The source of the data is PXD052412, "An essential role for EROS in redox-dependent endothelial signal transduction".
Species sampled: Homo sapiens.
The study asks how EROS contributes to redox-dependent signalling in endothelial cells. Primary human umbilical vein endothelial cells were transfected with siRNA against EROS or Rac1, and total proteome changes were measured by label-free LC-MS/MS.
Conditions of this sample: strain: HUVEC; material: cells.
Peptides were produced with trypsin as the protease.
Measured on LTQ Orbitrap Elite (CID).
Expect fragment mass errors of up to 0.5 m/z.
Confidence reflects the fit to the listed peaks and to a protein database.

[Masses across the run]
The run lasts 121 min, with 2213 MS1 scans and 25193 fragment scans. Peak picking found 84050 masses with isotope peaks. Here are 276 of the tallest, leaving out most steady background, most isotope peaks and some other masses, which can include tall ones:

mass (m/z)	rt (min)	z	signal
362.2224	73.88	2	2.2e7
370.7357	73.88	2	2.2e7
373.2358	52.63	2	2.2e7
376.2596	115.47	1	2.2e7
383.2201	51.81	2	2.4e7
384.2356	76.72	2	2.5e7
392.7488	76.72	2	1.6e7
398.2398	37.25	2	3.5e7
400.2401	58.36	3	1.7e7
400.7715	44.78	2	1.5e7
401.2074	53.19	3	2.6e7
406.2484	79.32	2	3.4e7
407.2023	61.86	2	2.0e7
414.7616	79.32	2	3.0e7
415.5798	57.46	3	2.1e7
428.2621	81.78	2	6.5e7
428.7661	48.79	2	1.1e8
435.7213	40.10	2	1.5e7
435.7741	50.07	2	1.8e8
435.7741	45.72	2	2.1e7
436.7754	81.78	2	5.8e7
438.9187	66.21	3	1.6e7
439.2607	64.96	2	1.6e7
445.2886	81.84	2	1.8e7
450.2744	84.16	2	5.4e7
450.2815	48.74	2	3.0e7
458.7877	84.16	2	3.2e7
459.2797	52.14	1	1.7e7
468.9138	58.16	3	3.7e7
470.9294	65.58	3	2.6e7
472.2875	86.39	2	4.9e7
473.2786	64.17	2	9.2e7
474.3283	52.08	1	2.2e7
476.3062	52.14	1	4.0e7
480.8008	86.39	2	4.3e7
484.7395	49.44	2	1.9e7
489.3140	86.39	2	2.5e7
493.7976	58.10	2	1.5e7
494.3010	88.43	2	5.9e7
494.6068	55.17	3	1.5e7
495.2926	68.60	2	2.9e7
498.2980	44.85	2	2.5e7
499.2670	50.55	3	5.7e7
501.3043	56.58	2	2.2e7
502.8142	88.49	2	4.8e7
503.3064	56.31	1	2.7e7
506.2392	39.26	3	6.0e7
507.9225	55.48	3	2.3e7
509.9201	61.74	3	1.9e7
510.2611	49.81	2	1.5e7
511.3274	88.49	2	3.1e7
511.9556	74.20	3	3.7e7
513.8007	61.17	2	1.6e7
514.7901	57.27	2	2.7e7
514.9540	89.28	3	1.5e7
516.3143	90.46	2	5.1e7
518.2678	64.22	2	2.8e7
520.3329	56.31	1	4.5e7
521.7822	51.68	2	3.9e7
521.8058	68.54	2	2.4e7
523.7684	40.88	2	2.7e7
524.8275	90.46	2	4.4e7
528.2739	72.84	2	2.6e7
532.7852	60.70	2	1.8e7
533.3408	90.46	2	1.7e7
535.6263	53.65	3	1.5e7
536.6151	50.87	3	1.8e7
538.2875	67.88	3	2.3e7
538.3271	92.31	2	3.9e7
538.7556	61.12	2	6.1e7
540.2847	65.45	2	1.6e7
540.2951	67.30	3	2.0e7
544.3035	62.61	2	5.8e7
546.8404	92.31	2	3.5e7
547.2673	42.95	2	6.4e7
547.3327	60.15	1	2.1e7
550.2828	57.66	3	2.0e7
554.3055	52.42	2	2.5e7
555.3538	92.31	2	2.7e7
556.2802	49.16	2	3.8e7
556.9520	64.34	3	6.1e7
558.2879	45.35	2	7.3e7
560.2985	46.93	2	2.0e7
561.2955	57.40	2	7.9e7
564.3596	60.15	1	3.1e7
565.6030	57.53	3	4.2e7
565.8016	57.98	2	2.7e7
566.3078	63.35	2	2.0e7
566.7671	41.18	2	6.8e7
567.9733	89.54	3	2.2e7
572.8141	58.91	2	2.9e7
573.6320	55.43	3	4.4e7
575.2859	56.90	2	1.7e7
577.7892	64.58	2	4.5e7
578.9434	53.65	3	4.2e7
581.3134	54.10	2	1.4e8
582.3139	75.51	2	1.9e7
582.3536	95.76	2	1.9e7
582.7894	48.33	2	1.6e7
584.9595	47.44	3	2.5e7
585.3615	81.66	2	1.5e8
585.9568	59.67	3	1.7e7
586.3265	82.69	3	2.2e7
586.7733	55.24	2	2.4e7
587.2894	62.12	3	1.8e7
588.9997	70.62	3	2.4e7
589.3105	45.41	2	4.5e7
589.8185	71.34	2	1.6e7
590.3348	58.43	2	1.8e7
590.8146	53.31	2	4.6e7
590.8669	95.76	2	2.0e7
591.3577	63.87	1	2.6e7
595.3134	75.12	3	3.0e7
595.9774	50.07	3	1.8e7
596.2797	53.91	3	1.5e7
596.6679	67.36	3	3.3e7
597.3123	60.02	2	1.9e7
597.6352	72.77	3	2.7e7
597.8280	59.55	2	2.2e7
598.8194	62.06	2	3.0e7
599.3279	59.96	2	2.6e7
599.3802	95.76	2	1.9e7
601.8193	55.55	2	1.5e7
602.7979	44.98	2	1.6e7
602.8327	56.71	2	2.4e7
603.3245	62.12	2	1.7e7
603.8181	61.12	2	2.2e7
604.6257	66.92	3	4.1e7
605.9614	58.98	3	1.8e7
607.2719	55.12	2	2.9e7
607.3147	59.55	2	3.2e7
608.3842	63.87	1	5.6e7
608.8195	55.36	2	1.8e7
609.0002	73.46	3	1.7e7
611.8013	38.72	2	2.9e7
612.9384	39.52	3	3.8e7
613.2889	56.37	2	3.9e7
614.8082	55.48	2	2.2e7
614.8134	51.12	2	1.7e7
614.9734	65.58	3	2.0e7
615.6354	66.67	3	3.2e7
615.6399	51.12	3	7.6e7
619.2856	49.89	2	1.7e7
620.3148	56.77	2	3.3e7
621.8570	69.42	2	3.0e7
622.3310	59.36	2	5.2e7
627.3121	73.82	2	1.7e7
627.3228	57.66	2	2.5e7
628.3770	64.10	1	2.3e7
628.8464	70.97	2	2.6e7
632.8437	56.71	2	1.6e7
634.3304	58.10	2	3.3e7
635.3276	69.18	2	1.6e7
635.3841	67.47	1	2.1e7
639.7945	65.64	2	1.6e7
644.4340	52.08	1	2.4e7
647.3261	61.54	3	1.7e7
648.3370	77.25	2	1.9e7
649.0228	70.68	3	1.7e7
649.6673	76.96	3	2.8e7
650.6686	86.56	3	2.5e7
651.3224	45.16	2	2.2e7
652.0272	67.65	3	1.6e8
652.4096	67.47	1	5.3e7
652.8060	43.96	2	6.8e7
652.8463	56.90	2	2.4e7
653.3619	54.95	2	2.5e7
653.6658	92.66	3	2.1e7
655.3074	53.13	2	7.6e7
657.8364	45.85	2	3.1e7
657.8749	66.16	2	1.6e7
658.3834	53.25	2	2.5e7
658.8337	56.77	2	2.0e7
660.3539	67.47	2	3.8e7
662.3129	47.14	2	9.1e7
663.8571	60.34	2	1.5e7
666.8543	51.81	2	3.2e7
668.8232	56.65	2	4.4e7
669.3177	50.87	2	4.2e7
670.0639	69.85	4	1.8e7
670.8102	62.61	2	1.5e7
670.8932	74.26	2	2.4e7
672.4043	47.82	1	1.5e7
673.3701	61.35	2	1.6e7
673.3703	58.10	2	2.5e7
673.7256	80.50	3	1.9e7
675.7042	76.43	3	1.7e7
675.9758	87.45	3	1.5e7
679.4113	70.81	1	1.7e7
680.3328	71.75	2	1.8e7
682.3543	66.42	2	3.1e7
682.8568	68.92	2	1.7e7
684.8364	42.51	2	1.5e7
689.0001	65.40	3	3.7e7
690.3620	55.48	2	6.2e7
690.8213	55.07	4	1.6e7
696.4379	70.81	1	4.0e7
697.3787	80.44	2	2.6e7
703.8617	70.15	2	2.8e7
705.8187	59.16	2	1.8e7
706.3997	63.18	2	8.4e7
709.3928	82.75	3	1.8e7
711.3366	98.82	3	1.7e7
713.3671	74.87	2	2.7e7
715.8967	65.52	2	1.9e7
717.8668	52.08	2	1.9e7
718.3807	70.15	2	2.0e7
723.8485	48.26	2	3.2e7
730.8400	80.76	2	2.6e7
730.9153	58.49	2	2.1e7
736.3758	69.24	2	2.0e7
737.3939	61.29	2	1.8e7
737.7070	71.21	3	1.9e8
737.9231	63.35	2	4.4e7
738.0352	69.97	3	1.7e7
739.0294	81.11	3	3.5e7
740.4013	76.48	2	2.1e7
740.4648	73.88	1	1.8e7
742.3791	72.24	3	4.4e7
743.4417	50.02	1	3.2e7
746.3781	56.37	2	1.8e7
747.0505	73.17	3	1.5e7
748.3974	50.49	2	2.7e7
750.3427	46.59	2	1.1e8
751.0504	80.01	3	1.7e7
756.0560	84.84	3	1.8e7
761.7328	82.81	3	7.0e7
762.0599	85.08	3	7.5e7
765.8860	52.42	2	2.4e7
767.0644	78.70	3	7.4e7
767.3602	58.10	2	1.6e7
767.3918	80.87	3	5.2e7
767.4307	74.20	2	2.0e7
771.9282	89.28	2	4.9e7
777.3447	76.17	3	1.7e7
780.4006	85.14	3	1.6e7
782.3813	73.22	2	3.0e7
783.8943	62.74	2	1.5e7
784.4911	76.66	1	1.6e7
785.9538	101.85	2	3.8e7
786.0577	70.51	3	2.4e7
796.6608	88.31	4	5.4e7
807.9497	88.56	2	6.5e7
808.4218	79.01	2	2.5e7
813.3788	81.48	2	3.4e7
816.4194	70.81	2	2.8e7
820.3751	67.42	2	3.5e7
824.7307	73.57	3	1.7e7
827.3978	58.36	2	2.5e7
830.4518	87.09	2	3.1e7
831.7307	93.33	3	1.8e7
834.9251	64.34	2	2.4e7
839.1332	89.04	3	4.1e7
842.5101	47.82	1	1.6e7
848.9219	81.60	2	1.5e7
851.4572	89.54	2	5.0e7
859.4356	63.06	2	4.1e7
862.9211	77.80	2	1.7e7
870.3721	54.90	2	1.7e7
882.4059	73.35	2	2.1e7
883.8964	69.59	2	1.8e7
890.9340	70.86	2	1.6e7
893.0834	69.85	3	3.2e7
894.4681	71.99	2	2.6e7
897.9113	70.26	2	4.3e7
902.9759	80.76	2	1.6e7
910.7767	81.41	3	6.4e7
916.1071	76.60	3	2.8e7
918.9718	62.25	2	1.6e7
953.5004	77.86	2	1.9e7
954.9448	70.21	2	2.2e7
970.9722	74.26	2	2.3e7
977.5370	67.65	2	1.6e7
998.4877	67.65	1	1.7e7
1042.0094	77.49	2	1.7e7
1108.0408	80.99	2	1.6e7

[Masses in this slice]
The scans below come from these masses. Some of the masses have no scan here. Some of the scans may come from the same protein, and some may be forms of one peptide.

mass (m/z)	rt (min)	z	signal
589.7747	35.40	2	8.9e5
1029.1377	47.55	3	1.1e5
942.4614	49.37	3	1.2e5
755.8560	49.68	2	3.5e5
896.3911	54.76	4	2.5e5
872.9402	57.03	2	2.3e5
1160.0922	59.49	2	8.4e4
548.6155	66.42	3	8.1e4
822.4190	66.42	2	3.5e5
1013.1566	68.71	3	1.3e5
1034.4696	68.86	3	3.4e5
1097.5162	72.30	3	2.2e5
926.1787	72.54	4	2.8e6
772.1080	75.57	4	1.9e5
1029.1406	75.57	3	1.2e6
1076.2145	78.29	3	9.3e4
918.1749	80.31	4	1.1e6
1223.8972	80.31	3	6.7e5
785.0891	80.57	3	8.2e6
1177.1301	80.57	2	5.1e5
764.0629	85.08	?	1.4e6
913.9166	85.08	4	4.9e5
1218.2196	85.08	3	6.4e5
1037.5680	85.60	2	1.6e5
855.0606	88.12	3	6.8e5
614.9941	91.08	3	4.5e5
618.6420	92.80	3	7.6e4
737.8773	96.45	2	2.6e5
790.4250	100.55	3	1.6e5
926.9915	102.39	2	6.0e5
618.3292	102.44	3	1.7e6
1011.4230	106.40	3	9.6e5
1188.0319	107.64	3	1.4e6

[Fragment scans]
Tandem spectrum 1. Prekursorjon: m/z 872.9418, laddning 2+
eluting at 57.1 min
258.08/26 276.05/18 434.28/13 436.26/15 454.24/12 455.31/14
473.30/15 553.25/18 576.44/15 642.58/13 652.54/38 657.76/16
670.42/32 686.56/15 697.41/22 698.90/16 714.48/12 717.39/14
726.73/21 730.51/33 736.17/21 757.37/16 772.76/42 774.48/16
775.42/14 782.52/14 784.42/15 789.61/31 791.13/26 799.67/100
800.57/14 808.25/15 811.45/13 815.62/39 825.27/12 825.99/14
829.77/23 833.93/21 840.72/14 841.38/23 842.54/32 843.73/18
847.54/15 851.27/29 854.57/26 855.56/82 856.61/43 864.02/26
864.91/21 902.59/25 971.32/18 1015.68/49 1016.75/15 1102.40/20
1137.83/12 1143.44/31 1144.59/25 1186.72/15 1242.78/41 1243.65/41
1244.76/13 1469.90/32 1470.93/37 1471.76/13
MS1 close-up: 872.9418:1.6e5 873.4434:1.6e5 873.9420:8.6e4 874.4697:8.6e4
Peptide call: SLDKDGTGQIQVNIQE (near certain)
Source protein: Calpain small subunit 1 (CAPNS1, P04632)
Matched peaks: {"y6+": 730.51, "y11+": 1186.72, "y15++": 829.77, "b7+": 717.39, "b8+": 774.48, "b9+": 902.59, "b10+": 1015.68, "b12+": 1242.78, "b14+": 1469.90, "b15++": 799.67, "b8-NH3+": 757.37, "prec-H2O++": 864.02, "b10+ 13C": 1016.75}

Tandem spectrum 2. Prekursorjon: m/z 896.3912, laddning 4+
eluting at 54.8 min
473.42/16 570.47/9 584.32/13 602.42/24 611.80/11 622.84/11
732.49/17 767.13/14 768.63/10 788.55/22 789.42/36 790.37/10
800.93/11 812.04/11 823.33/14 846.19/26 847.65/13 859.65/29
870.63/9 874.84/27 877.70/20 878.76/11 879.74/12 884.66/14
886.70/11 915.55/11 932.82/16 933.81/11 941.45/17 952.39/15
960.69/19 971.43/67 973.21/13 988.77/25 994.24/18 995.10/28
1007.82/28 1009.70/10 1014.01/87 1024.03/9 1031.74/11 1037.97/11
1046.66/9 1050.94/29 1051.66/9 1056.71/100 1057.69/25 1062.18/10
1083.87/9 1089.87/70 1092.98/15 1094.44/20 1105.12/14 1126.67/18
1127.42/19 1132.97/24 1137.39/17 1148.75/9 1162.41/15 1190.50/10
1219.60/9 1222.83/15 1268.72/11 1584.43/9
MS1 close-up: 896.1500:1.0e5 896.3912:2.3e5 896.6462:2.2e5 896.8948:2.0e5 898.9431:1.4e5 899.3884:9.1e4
Peptide call: GEEVEGAGWMPGREPTTHAEAQGDEGDGEEGLQR isolated at M+1 (likely); alternatively GEEVEGAGWMPGREPTTHAEAQ[Deamidated]GDEGDGEEGLQR (long shot)
Source protein: Protein AHNAK2 (AHNAK2, Q8IVF2)
Matched peaks for the leading candidate: {"y4+": 473.42, "y5+": 602.42, "y7+": 788.55, "y9+": 960.69, "y24++": 1268.72, "y32+++": 1132.97, "b9+": 915.55, "b10+": 1046.66, "y10+ or y31+++": 1089.87}

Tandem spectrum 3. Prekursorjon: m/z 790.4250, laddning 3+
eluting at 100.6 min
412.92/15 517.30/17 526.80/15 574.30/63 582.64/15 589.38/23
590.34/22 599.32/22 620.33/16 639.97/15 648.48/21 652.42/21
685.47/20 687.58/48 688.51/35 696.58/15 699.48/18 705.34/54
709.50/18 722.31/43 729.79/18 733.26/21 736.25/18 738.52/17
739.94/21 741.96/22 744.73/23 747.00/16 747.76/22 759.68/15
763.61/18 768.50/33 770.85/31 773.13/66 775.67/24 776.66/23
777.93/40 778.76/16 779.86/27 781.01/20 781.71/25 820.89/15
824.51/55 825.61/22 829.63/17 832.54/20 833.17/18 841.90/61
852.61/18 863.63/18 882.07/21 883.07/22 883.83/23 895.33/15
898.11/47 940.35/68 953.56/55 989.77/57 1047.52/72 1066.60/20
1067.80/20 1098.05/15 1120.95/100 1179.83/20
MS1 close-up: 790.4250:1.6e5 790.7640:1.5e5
Peptide call: KFDVN[Deamidated]TSAVQVLIEHIGNLDR (toss-up); alternatively KFDVNTSAVQ[Deamidated]VLIEHIGNLDR (long shot); alternatively KFDVNTSAVQVLIEHIGNLDR isolated at M+1 (long shot)
Source protein: Clathrin heavy chain 1 (CLTC, Q00610)
Matched peaks for the leading candidate: {"y4+": 517.30, "y5+": 574.30, "y6+": 687.58, "y7+": 824.51, "y7++": 412.92, "y8+": 953.56, "y9+": 1066.60, "y10+": 1179.83, "y11++": 639.97, "y15++": 832.54, "y16++": 883.07, "y17++": 940.35, "y19++": 1047.52, "y20++": 1120.95, "b12++": 652.42, "b15++": 841.90, "b20++": 1098.05, "y7+ 13C": 825.61}

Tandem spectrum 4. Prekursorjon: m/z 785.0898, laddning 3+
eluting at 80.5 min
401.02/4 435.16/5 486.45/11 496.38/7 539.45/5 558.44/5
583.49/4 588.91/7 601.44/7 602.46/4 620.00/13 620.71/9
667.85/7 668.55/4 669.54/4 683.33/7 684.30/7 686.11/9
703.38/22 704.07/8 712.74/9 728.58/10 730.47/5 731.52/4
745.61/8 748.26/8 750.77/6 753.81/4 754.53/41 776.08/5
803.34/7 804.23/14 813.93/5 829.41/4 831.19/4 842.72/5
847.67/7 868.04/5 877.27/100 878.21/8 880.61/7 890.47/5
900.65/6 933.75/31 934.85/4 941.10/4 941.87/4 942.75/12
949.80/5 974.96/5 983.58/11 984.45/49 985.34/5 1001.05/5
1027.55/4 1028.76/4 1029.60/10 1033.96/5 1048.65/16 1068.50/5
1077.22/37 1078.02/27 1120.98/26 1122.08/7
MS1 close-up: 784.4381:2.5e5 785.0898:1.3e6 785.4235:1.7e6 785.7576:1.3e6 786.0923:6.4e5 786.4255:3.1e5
Peptide call: ISGETIFVTAPHEATAGIIGVNR (near certain)
Source protein: Clathrin heavy chain 1 (CLTC, Q00610)
Matched peaks: {"y5+": 558.44, "y7+": 728.58, "y9+": 900.65, "y10++": 486.45, "y13++": 667.85, "y14++": 703.38, "y17++": 877.27, "y18++": 933.75, "y19++": 984.45, "y20++": 1048.65, "y21++": 1077.22, "y22++": 1120.98, "b6+": 601.44, "b7+": 748.26, "b20++": 983.58, "b8-H2O+": 829.41}

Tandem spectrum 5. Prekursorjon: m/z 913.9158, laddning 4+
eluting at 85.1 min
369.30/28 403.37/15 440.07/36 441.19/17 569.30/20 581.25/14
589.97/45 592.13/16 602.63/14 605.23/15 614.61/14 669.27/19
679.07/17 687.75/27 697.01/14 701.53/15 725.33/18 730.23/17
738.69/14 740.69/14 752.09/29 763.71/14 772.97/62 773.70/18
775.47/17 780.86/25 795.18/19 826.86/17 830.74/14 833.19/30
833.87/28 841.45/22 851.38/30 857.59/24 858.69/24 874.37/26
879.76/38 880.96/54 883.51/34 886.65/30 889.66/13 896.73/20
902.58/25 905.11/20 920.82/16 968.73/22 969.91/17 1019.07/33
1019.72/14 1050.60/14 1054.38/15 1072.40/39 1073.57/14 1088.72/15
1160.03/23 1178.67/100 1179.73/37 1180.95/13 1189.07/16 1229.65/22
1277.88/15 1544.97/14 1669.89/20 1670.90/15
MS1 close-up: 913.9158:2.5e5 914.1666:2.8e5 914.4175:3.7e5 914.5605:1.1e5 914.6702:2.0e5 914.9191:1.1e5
Peptide call: [Gln->pyro-Glu]-QEQAPVEDAGPTGANEDDSDVPAVVPLSEYDAVER (very likely)
Source protein: A-kinase anchor protein 12 (AKAP12, Q02952)
Matched peaks: {"y3+": 403.37, "y10+": 1178.67, "y10++": 589.97, "y14+": 1544.97, "y14++": 772.97, "y21++": 1160.03, "b3+": 369.30, "b4+": 440.07, "y11+ or b26-H2O++": 1277.88, "y10+ 13C": 1179.73}

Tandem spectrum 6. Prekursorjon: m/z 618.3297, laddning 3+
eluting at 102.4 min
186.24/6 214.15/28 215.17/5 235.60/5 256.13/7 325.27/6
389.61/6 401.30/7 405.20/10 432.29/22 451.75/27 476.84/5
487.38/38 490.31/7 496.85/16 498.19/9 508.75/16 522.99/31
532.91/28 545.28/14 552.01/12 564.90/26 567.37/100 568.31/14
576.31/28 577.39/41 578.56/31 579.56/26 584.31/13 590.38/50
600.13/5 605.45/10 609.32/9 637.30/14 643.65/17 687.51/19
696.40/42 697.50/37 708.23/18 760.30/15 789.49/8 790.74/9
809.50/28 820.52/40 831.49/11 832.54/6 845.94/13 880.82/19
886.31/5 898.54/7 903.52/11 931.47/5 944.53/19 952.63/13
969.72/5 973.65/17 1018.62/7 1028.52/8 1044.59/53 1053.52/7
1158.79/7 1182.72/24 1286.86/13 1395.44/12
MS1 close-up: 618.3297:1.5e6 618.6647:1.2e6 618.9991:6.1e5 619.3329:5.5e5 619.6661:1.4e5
Peptide call: NVFDEAILAALEPPEPK (near certain)
Source protein: Cell division control protein 42 homolog (CDC42, P60953)
Matched peaks: {"y4++": 235.60, "y5+": 567.37, "y6+": 696.40, "y7+": 809.50, "y7++": 405.20, "y10++": 532.91, "y15++": 820.52, "b2+": 214.15, "b5+": 605.45, "b7+": 789.49, "b8++": 451.75, "b9+": 973.65, "b9++": 487.38, "b10+": 1044.59, "b10++": 522.99, "b12+": 1286.86, "a2+": 186.24, "y5+ 13C": 568.31}

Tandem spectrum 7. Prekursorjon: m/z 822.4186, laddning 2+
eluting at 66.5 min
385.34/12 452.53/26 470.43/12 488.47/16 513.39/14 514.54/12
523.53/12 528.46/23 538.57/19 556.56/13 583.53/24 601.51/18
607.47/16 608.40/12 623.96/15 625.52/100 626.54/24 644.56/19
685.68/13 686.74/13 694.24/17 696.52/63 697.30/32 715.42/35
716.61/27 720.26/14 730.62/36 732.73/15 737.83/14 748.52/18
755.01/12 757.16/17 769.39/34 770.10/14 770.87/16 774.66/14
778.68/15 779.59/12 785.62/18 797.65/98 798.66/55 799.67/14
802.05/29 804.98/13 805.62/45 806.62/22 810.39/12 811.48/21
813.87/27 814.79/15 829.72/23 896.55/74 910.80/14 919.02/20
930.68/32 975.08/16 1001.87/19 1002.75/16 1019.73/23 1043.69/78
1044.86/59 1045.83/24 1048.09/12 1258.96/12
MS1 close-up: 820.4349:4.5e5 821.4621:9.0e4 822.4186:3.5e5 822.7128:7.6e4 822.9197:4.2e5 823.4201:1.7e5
Against scan 4, the neutral mass is about 709.42 Da lighter. Recurring here: scan 4's b6+ and b7+. Moved by the same mass, divided by the ion's charge: scan 4's y20++ to 694.24 (y13++ here).
Peptide call: ISGETIFVTAPHEATA (near certain)
Source protein: Clathrin heavy chain 1 (CLTC, Q00610)
Matched peaks: {"y5+": 528.46, "y6+": 625.52, "y7+": 696.52, "y8+": 797.65, "y9+": 896.55, "y10+": 1043.69, "y13++": 694.24, "b5+": 488.47, "b6+": 601.51, "b7+": 748.52, "b10+": 1019.73, "y6-H2O+": 607.47, "b5-H2O+": 470.43, "b6-H2O+": 583.53, "b7-H2O+": 730.62, "b9-H2O+": 930.68, "prec-H2O++": 813.87, "y6+ 13C": 626.54, "y8+ 13C": 798.66, "y10+ 13C": 1044.86}

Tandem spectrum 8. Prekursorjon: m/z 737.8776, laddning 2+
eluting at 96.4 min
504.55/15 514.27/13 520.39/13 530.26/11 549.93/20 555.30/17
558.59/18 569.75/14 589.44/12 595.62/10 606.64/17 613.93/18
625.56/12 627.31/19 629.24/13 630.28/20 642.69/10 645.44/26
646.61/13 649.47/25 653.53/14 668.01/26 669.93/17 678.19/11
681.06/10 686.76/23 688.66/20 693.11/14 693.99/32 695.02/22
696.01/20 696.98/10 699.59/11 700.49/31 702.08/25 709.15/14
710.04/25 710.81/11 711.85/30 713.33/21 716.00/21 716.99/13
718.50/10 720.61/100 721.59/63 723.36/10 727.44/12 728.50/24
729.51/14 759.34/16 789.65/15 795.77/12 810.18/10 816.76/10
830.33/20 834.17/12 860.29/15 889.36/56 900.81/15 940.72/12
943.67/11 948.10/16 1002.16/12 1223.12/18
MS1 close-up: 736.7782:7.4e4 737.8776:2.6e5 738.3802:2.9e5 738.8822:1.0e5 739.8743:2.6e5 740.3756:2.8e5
Peptide call: SIPAYLAETLYYA (likely)
Source protein: Annexin A5 (ANXA5, P08758), if the peptide is right
Matched peaks: {"y5+": 630.28, "y6+": 759.34, "y7+": 830.33, "b6+": 645.44, "b5-H2O+": 514.27, "b6-H2O+": 627.31, "b6+ 13C": 646.61}

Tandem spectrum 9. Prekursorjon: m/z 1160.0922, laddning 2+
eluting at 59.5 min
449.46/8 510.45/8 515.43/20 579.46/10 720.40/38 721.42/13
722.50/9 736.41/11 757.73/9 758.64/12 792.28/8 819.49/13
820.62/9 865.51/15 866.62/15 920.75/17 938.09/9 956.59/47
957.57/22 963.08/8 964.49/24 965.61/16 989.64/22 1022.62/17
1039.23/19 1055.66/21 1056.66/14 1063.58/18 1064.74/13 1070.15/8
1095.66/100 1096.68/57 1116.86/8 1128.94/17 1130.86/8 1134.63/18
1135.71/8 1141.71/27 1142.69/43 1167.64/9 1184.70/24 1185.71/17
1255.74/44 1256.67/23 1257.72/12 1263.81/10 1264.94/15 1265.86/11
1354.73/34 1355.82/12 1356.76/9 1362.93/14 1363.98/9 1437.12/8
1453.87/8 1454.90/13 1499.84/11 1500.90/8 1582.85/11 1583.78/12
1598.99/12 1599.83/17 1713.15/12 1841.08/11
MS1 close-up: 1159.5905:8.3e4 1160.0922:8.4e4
Peptide call: IEVHQEEVVAEVHVSTVEER isolated at M+1 (near certain)
Source protein: A-kinase anchor protein 12 (AKAP12, Q02952)
Matched peaks: {"y6+": 720.40, "y7+": 819.49, "y8+": 956.59, "y9+": 1055.66, "y10+": 1184.70, "y11+": 1255.74, "y12+": 1354.73, "y13+": 1453.87, "y14+": 1582.85, "y14++": 792.28, "y16++": 920.75, "b6+": 736.41, "b7+": 865.51, "b8+": 964.49, "b9+": 1063.58, "b10+": 1134.63, "b11+": 1263.81, "b13+": 1499.84, "b14+": 1598.99, "y10-NH3+": 1167.64, "a5+": 579.46, "y6+ 13C": 721.42, "y7+ 13C": 820.62, "y8+ 13C": 957.57, "b8+ 13C": 965.61, "y9+ 13C": 1056.66, "b9+ 13C": 1064.74, "b10+ 13C": 1135.71, "y10+ 13C": 1185.71, "y11+ 13C": 1256.67, "y12+ 13C": 1355.82, "b13+ 13C": 1500.90, "y14+ 13C": 1583.78}

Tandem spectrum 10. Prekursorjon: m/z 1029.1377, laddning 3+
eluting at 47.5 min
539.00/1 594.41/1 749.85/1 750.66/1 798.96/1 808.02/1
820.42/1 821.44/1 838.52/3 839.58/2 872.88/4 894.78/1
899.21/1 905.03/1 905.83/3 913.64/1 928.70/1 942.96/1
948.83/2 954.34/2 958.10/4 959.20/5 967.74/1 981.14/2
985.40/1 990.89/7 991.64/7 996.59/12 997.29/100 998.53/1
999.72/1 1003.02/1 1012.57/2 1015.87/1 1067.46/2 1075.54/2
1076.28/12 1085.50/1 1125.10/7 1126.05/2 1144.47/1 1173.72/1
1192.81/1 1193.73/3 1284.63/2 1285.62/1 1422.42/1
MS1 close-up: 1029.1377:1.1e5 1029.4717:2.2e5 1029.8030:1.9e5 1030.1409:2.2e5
Peptide call: LTASEQAHPQEPAES[Phospho]AHEPRLSAEYEK (likely); alternatively LTASEQAHPQEPAESAHEPRLS[Phospho]AEYEK (long shot)
Source protein: A-kinase anchor protein 12 (AKAP12, Q02952), if the peptide is right
Matched peaks for the leading candidate: {"y18++": 1076.28, "y25+++": 958.10, "y26+++": 991.64, "b8+": 838.52, "b18++ or b19-H3PO4++": 997.29, "prec-H3PO4+++": 996.59, "b8+ 13C": 839.58}

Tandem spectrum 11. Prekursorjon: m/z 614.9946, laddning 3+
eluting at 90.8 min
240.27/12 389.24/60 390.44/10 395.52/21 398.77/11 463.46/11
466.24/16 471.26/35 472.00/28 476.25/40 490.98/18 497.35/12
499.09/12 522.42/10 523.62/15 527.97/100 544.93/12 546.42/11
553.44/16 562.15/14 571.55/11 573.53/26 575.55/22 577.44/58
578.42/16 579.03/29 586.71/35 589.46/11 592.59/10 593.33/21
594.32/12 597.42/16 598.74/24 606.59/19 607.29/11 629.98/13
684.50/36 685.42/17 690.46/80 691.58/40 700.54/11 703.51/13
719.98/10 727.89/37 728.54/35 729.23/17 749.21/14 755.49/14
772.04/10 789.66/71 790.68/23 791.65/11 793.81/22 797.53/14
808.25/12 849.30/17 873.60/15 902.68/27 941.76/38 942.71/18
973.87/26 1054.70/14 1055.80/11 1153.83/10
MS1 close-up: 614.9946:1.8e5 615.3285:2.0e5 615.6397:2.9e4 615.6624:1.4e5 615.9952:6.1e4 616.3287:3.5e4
Peptide call: VSAPGESIEALVDVSELK (very likely)
Source protein: Protein AHNAK2 (AHNAK2, Q8IVF2)
Matched peaks: {"y3+": 389.24, "y4+": 476.25, "y5+": 575.55, "y6+": 690.46, "y7+": 789.66, "y7++": 395.52, "y8+": 902.68, "y9+": 973.87, "y15++": 793.81, "b10+": 941.76, "b10++": 471.26, "b11+": 1054.70, "b11++": 527.97, "b12+": 1153.83, "b12++": 577.44, "b14++": 684.50, "b15++": 727.89, "b17++": 849.30, "b3-H2O+": 240.27, "y3+ 13C": 390.44, "y6+ 13C": 691.58, "y7+ 13C": 790.68, "b10+ 13C": 942.71, "b11+ 13C": 1055.80}

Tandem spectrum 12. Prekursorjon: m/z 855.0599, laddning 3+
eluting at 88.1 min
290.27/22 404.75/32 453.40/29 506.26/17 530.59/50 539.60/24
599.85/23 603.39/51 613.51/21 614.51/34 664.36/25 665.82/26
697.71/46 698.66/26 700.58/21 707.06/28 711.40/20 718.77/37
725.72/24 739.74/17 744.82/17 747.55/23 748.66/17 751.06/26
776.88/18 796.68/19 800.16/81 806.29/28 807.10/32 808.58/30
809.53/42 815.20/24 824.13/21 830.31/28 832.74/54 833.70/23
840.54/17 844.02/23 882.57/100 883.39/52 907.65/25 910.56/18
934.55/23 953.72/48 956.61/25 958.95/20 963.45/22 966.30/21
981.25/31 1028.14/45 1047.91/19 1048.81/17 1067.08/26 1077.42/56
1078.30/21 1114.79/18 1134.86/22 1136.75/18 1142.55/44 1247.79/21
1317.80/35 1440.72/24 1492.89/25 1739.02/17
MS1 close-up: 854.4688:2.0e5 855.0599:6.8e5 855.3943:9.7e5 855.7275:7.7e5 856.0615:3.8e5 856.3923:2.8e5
Peptide call: VM[Oxidation]IGGEPYTLGLFDTAGQEDYDR (near certain)
Source protein: Cell division control protein 42 homolog (CDC42, P60953)
Matched peaks: {"y2+": 290.27, "y3+": 453.40, "y7+": 882.57, "y8+": 953.72, "y17++": 981.25, "b6+": 603.39, "b7+": 700.58, "b10++": 539.60, "b11+": 1134.86, "b12+": 1247.79, "b15++": 806.29, "b17+": 1739.02, "y6-NH3+": 808.58, "b16-H2O++": 832.74, "y5+ or b13++": 697.71, "y7+ 13C": 883.39}

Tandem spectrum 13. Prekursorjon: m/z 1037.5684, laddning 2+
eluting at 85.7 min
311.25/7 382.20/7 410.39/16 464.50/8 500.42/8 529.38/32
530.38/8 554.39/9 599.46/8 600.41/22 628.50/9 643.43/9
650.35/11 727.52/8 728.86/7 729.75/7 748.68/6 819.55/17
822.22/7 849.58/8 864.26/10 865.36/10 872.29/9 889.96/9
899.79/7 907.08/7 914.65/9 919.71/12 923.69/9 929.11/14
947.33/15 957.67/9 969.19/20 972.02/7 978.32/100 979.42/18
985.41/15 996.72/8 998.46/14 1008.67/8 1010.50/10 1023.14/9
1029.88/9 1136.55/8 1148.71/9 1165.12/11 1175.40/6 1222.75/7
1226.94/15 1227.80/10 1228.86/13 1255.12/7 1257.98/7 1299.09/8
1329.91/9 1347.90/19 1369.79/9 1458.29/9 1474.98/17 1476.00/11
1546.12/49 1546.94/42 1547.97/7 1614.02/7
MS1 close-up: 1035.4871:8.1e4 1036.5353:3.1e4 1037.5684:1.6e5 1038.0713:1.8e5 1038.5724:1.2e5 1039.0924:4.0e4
Peptide call: VETGVLKPGM[Oxidation]VVTFAPVNVT (likely); alternatively VETGVLKP[Oxidation]GMVVTFAPVNVT (long shot)
Source protein: Elongation factor 1-alpha 1 (EEF1A1, P68104) (or a close relative)
Matched peaks for the leading candidate: {"y5+": 529.38, "y6+": 600.41, "y13+": 1347.90, "y18++": 923.69, "b6+": 599.46, "b7+": 727.52, "b12+": 1226.94, "b14+": 1474.98, "b15+": 1546.12, "b16++": 822.22, "b19++": 978.32, "y13-H2O+": 1329.91, "y5+ 13C": 530.38, "b12+ 13C": 1227.80, "b15+ 13C": 1546.94}

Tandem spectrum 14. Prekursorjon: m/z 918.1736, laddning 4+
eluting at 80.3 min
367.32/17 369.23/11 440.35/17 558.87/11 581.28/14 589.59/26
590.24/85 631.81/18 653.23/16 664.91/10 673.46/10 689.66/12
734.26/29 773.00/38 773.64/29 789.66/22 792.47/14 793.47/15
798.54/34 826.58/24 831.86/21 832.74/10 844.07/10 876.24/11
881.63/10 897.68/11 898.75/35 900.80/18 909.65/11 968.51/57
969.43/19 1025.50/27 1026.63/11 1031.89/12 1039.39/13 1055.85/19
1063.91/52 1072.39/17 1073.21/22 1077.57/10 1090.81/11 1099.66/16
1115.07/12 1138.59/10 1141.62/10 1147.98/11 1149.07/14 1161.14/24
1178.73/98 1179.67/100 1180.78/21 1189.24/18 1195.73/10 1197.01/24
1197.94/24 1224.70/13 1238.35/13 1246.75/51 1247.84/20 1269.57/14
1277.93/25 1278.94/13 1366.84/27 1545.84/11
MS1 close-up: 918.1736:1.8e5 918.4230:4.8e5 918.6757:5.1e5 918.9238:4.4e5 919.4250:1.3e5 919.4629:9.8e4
Against scan 5, this peptide measures about 17.03 Da heavier. Shared peaks include scan 5's y10+, y10++ and y14++.
Peptide call: QEQAPVEDAGPTGANEDDSDVPAVVPLSEYDAVER (very likely)
Source protein: A-kinase anchor protein 12 (AKAP12, Q02952)
Matched peaks: {"y5+": 589.59, "y7+": 881.63, "y10+": 1178.73, "y10++": 590.24, "y11+": 1277.93, "y14++": 773.00, "b6+": 653.23, "b8+": 897.68, "b10+": 1025.50, "b21++": 1063.91, "b23++": 1147.98, "b24++": 1197.01, "b25++": 1246.75, "b3-NH3+": 369.23, "b23-H2O++": 1138.59, "y8+ or b9+": 968.51, "y22++ or a12+": 1195.73, "b10+ 13C": 1026.63, "y11+ 13C": 1278.94}

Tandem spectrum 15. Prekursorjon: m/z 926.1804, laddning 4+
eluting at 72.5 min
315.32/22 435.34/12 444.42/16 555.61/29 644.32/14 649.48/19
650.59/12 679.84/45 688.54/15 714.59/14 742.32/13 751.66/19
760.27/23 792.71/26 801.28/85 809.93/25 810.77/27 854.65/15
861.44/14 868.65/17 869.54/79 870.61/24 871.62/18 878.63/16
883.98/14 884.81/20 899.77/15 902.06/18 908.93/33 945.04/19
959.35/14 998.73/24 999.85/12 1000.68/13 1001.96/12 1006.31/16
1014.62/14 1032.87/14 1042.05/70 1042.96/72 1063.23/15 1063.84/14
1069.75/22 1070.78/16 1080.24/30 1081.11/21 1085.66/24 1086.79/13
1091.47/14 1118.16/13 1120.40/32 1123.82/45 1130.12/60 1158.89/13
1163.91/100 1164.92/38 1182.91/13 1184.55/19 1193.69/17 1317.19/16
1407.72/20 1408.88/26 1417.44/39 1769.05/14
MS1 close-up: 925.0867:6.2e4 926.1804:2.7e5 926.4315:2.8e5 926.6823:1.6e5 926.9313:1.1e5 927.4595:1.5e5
Peptide call: TEEQKTEVEETAGSVPAEELVEMDAEPQEAEPAK isolated at M+1 (very likely)
Source protein: A-kinase anchor protein 12 (AKAP12, Q02952)
Matched peaks: {"y3+": 315.32, "y4+": 444.42, "y6+": 644.32, "y8+": 869.54, "y8++": 435.34, "y9+": 998.73, "y10+": 1069.75, "y11+": 1184.55, "y19++": 1042.05, "y20++": 1091.47, "y22++": 1163.91, "b12++": 688.54, "b15++": 809.93, "b22++": 1193.69, "b21-H2O++": 1120.40, "b26-H2O++": 1407.72, "y8+ 13C": 870.61, "y9+ 13C": 999.85, "y10+ 13C": 1070.78}

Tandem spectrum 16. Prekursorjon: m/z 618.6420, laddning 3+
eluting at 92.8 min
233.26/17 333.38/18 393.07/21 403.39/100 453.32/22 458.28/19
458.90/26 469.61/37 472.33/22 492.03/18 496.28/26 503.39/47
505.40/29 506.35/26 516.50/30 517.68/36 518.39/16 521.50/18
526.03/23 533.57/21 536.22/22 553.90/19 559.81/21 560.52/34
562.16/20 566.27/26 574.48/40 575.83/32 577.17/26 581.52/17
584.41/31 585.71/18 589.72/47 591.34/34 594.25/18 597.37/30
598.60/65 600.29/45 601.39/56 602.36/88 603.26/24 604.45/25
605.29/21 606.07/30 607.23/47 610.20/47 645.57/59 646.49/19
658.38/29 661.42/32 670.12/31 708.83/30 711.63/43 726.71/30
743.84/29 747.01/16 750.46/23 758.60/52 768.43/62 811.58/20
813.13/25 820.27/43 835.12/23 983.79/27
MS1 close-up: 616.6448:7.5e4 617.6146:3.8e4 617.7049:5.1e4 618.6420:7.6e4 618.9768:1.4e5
Peptide call: GEESTTTNYLIELIDR (near certain)
Source protein: Disintegrin and metalloproteinase domain-containing protein 17 (ADAM17, P78536)
Matched peaks: {"y4+": 516.50, "y5+": 645.57, "y6+": 758.60, "b12++": 670.12, "y3+ or b4+": 403.39, "y12++ or b13++": 726.71, "y5+ 13C": 646.49}

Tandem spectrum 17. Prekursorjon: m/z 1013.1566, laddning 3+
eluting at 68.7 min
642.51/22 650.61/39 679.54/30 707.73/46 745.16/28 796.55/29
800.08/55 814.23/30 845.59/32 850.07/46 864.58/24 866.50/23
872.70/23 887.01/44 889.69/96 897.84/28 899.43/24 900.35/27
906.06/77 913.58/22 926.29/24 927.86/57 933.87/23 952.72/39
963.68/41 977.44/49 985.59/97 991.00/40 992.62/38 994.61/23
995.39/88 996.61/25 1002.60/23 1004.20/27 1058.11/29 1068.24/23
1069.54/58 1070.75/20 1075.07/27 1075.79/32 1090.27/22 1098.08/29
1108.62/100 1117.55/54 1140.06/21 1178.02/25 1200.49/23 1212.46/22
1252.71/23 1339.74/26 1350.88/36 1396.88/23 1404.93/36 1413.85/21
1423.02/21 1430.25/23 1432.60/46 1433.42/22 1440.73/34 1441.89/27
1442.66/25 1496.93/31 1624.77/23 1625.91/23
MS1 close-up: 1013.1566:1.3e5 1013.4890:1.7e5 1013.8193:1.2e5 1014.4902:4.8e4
Peptide call: [Gln->pyro-Glu]-QEKPSSPSPM[Oxidation]PSSTPSPSLNLGNTEEAIR (very likely)
Source protein: Caveolae-associated protein 2 (CAVIN2, O95810)
Matched peaks: {"y8+": 889.69, "y9+": 1002.60, "y13+": 1413.85, "y16++": 850.07, "y19++": 985.59, "b12+": 1252.71, "b13+": 1339.74, "b14+": 1440.73, "b16+": 1624.77, "b21++": 1075.07, "b28++": 1432.60, "b14+ 13C": 1441.89, "b16+ 13C": 1625.91}

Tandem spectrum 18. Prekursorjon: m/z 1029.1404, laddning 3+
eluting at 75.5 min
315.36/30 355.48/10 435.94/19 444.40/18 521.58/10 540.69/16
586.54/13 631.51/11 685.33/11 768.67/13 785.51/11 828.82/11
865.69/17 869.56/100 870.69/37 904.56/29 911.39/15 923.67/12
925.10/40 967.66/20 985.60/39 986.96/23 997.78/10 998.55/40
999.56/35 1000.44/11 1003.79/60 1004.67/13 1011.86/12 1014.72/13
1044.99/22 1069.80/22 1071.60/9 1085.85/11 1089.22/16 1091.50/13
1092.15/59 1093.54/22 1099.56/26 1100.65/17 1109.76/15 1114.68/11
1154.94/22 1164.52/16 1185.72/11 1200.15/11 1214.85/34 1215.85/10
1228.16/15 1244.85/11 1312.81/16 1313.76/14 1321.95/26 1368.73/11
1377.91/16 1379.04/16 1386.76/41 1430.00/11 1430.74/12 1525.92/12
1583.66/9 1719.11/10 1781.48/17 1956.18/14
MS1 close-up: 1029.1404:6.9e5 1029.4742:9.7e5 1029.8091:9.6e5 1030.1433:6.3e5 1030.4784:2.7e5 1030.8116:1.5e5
Peptide call: TEVEETAGSVPAEELVEMDAEPQEAEPAK (very likely)
Source protein: A-kinase anchor protein 12 (AKAP12, Q02952)
Matched peaks: {"y3+": 315.36, "y4+": 444.40, "y8+": 869.56, "y9+": 998.55, "y10+": 1069.80, "y20++": 1091.50, "y26++": 1379.04, "b9+": 904.56, "b10+": 1003.79, "b12++": 586.54, "b25++": 1321.95, "b10-H2O+": 985.60, "b25-H2O++": 1312.81, "y8+ 13C": 870.69, "b10+ 13C": 1004.67}

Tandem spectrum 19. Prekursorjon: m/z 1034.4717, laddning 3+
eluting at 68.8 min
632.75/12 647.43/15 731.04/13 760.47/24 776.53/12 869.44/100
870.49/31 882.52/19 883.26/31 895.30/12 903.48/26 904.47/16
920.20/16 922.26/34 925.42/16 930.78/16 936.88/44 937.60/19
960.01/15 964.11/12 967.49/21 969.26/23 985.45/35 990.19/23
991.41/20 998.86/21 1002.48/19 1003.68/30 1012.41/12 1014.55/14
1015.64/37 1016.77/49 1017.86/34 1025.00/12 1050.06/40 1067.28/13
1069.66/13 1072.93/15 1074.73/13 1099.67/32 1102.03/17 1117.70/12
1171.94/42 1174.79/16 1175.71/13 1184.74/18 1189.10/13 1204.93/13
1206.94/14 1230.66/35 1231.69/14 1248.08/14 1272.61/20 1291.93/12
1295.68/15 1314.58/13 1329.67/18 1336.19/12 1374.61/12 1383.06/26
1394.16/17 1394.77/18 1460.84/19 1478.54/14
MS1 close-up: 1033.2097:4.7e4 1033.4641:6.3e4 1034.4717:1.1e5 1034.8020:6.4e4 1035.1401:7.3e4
Compared with scan 18, this peptide measures about 15.99 Da heavier. Recurring here: that scan's b10+, y8+, y9+ and y10+. Moved by the same mass, divided by the ion's charge: scan 18's y20++ to 1099.67.
Peptide call: TEVEETAGSVPAEELVEM[Oxidation]DAEPQEAEPAK (very likely)
Source protein: A-kinase anchor protein 12 (AKAP12, Q02952)
Matched peaks: {"y8+": 869.44, "y9+": 998.86, "y10+": 1069.66, "y11+": 1184.74, "y13+": 1460.84, "y13++": 731.04, "y19++": 1050.06, "y20++": 1099.67, "y22++": 1171.94, "b7+": 760.47, "b10+": 1003.68, "b28++": 1478.54, "y8+ 13C": 870.49}

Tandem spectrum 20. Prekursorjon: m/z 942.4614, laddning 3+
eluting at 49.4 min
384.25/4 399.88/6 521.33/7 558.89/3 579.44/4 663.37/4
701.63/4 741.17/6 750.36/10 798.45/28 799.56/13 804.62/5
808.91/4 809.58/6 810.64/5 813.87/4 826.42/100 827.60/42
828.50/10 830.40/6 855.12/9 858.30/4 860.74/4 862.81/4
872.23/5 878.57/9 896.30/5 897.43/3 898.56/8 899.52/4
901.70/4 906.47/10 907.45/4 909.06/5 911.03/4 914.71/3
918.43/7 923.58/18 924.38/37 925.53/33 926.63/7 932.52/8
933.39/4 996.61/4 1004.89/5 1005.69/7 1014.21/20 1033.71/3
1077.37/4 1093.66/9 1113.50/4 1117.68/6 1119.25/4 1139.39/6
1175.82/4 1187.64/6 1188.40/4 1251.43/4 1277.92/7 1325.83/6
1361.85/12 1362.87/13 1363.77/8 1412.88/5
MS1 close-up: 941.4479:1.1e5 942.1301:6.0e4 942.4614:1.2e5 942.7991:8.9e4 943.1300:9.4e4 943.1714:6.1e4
Peptide call: TKDQPDGSSLSPAQSPSQSQPPAASSLR isolated at M+1 (toss-up)
Source protein: Myosin phosphatase Rho-interacting protein (MPRIP, Q6WCQ1), if the peptide is right
Matched peaks: {"y8+": 798.45, "y17++": 855.12, "b15++": 750.36, "b18++": 906.47, "b20++": 1014.21, "y8+ 13C": 799.56}

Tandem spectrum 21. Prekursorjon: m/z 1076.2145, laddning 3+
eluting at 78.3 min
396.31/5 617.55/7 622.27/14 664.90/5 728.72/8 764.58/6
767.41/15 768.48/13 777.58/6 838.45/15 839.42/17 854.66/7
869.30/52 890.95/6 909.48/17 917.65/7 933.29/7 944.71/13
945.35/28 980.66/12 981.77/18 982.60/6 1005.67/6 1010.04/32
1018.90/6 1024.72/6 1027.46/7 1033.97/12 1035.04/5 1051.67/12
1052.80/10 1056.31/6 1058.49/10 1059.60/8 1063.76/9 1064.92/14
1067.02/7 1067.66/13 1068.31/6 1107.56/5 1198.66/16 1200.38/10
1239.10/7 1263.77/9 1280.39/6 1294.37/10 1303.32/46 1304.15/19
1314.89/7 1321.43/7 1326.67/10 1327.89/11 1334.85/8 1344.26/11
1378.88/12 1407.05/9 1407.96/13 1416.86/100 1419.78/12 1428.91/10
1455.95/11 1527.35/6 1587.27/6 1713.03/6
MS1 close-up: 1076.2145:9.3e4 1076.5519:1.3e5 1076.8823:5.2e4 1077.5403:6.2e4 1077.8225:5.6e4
Peptide call: AGAPVPEPPKEEQQQ[Deamidated]ALEQFAAAAAHSTPVR (long shot); alternatively AGAPVPEPPKEEQQ[Deamidated]QALEQFAAAAAHSTPVR (long shot); alternatively AGAPVPEPPKEEQ[Deamidated]QQALEQFAAAAAHSTPVR (long shot); alternatively AGAPVPEPPKEEQQQALEQFAAAAAHSTPVR isolated at M+1 (long shot)
Source protein: Band 4.1-like protein 3 (EPB41L3, Q9Y2J2), if the peptide is right
Matched peaks for the leading candidate: {"y7+": 767.41, "y8+": 838.45, "y9+": 909.48, "y10+": 980.66, "y11+": 1051.67, "y12+": 1198.66, "y13+": 1326.67, "y14+": 1455.95, "y14++": 728.72, "y24++": 1303.32, "y24+++": 869.30, "y28+++": 1010.04, "b5+": 396.31, "b7+": 622.27, "b26++": 1334.85, "b28++": 1428.91, "y24-H2O++": 1294.37, "b28-H2O++": 1419.78, "b10+ or y26+++": 944.71, "y11+ 13C": 1052.80}

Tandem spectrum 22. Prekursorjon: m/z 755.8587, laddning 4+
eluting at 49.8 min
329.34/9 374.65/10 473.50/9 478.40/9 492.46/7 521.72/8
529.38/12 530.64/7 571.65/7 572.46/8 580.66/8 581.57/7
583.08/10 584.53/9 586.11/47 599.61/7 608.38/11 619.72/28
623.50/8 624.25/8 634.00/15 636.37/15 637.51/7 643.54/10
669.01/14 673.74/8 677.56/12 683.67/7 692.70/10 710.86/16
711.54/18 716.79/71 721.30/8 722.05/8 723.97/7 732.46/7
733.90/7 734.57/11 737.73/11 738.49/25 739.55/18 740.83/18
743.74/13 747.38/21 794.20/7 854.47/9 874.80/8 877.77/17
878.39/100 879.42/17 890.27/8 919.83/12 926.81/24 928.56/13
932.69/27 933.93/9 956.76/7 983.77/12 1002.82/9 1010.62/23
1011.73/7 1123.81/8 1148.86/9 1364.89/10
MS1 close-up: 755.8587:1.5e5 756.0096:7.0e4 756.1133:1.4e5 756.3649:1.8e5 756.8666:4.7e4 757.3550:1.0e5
Peptide call: not identified

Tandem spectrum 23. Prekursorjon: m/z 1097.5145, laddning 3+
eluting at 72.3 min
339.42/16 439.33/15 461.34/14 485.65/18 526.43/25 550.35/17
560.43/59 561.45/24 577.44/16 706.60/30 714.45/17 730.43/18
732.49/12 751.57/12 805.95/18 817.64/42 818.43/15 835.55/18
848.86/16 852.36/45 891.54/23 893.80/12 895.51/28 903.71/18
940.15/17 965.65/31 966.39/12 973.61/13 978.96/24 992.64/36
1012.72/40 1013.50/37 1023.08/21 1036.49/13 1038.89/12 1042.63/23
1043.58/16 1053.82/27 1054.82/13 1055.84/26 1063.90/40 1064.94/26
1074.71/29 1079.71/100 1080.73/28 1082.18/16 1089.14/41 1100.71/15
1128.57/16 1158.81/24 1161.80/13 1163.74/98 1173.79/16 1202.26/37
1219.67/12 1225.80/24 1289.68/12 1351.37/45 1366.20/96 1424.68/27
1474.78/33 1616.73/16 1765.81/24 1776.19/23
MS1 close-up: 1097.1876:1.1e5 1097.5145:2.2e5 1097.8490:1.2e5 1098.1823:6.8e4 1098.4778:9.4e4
Peptide call: FHTSTYDLPGPEGAGPFEASQ[Deamidated]PADSAVPATSGK (long shot); alternatively FHTSTYDLPGPEGAGPFEASQPADSAVPATSGK isolated at M+1 (long shot)
Source protein: Microtubule-associated protein 1A (MAP1A, P78559), if the peptide is right
Matched peaks for the leading candidate: {"y6+": 560.43, "y8+": 730.43, "y9+": 817.64, "y12+": 1100.71, "y21++": 973.61, "y25++": 1163.74, "b7+": 852.36, "b8+": 965.65, "b27++": 1366.20, "y6+ 13C": 561.45}

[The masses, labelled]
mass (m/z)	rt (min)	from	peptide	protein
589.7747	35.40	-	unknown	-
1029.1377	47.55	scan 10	LTASEQAHPQEPAES[Phospho]AHEPRLSAEYEK (uncertain)	AKAP12, if the peptide is right
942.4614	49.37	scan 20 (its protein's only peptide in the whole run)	TKDQPDGSSLSPAQSPSQSQPPAASSLR isolated at M+1 (uncertain)	MPRIP, if the peptide is right (rests on one peptide)
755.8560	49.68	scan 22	unknown	-
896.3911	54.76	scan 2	GEEVEGAGWMPGREPTTHAEAQGDEGDGEEGLQR isolated at M+1 (uncertain)	AHNAK2
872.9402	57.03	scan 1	SLDKDGTGQIQVNIQE	CAPNS1
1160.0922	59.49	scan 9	IEVHQEEVVAEVHVSTVEER isolated at M+1	AKAP12
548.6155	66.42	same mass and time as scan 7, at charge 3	ISGETIFVTAPHEATA	CLTC
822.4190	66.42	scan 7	ISGETIFVTAPHEATA	CLTC
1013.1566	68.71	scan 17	[Gln->pyro-Glu]-QEKPSSPSPM[Oxidation]PSSTPSPSLNLGNTEEAIR	CAVIN2
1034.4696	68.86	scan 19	TEVEETAGSVPAEELVEM[Oxidation]DAEPQEAEPAK	AKAP12
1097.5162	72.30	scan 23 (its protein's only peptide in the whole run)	FHTSTYDLPGPEGAGPFEASQ[Deamidated]PADSAVPATSGK (only a guess)	MAP1A, if the peptide is right (rests on one peptide)
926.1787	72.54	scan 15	TEEQKTEVEETAGSVPAEELVEMDAEPQEAEPAK isolated at M+1	AKAP12
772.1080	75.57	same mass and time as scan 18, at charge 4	TEVEETAGSVPAEELVEMDAEPQEAEPAK	AKAP12
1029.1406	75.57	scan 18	TEVEETAGSVPAEELVEMDAEPQEAEPAK	AKAP12
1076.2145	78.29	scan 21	AGAPVPEPPKEEQQQ[Deamidated]ALEQFAAAAAHSTPVR (only a guess)	EPB41L3, if the peptide is right
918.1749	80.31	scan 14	QEQAPVEDAGPTGANEDDSDVPAVVPLSEYDAVER	AKAP12
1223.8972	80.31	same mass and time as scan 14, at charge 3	QEQAPVEDAGPTGANEDDSDVPAVVPLSEYDAVER	AKAP12
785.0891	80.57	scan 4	ISGETIFVTAPHEATAGIIGVNR	CLTC
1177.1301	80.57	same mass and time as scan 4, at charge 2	ISGETIFVTAPHEATAGIIGVNR	CLTC
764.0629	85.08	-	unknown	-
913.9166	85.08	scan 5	[Gln->pyro-Glu]-QEQAPVEDAGPTGANEDDSDVPAVVPLSEYDAVER	AKAP12
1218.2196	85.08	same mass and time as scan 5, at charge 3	[Gln->pyro-Glu]-QEQAPVEDAGPTGANEDDSDVPAVVPLSEYDAVER	AKAP12
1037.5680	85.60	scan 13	VETGVLKPGM[Oxidation]VVTFAPVNVT (site uncertain)	EEF1A1 (or a close relative)
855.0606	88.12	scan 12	VM[Oxidation]IGGEPYTLGLFDTAGQEDYDR	CDC42
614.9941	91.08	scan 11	VSAPGESIEALVDVSELK	AHNAK2
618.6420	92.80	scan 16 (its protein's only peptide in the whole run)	GEESTTTNYLIELIDR	ADAM17 (rests on one peptide)
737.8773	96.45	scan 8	SIPAYLAETLYYA (uncertain)	ANXA5, if the peptide is right
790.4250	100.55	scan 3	KFDVN[Deamidated]TSAVQVLIEHIGNLDR (modification uncertain)	CLTC
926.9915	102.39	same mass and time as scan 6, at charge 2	NVFDEAILAALEPPEPK	CDC42
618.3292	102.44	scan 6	NVFDEAILAALEPPEPK	CDC42
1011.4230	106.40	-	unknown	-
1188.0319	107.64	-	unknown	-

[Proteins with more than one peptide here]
- Scans 2 and 11: 2 peptides of Protein AHNAK2 (AHNAK2, Q8IVF2). These scans cover residues 529-562 and 2660-2677 of its 5795 residues.
- Scans 3, 4 and 7: 3 peptides of Clathrin heavy chain 1 (CLTC, Q00610). These scans cover residues 298-320 and 1074-1094 of its 1675 residues.
- Scans 5, 9, 14, 15, 18 and 19: 4 peptides of A-kinase anchor protein 12 (AKAP12, Q02952). These scans cover residues 408-461 and 823-857 of its 1782 residues. Scan 10 may belong here too.
- Scans 6 and 12: 2 peptides of Cell division control protein 42 homolog (CDC42, P60953). These scans cover residues 44-66 and 167-183 of its 191 residues.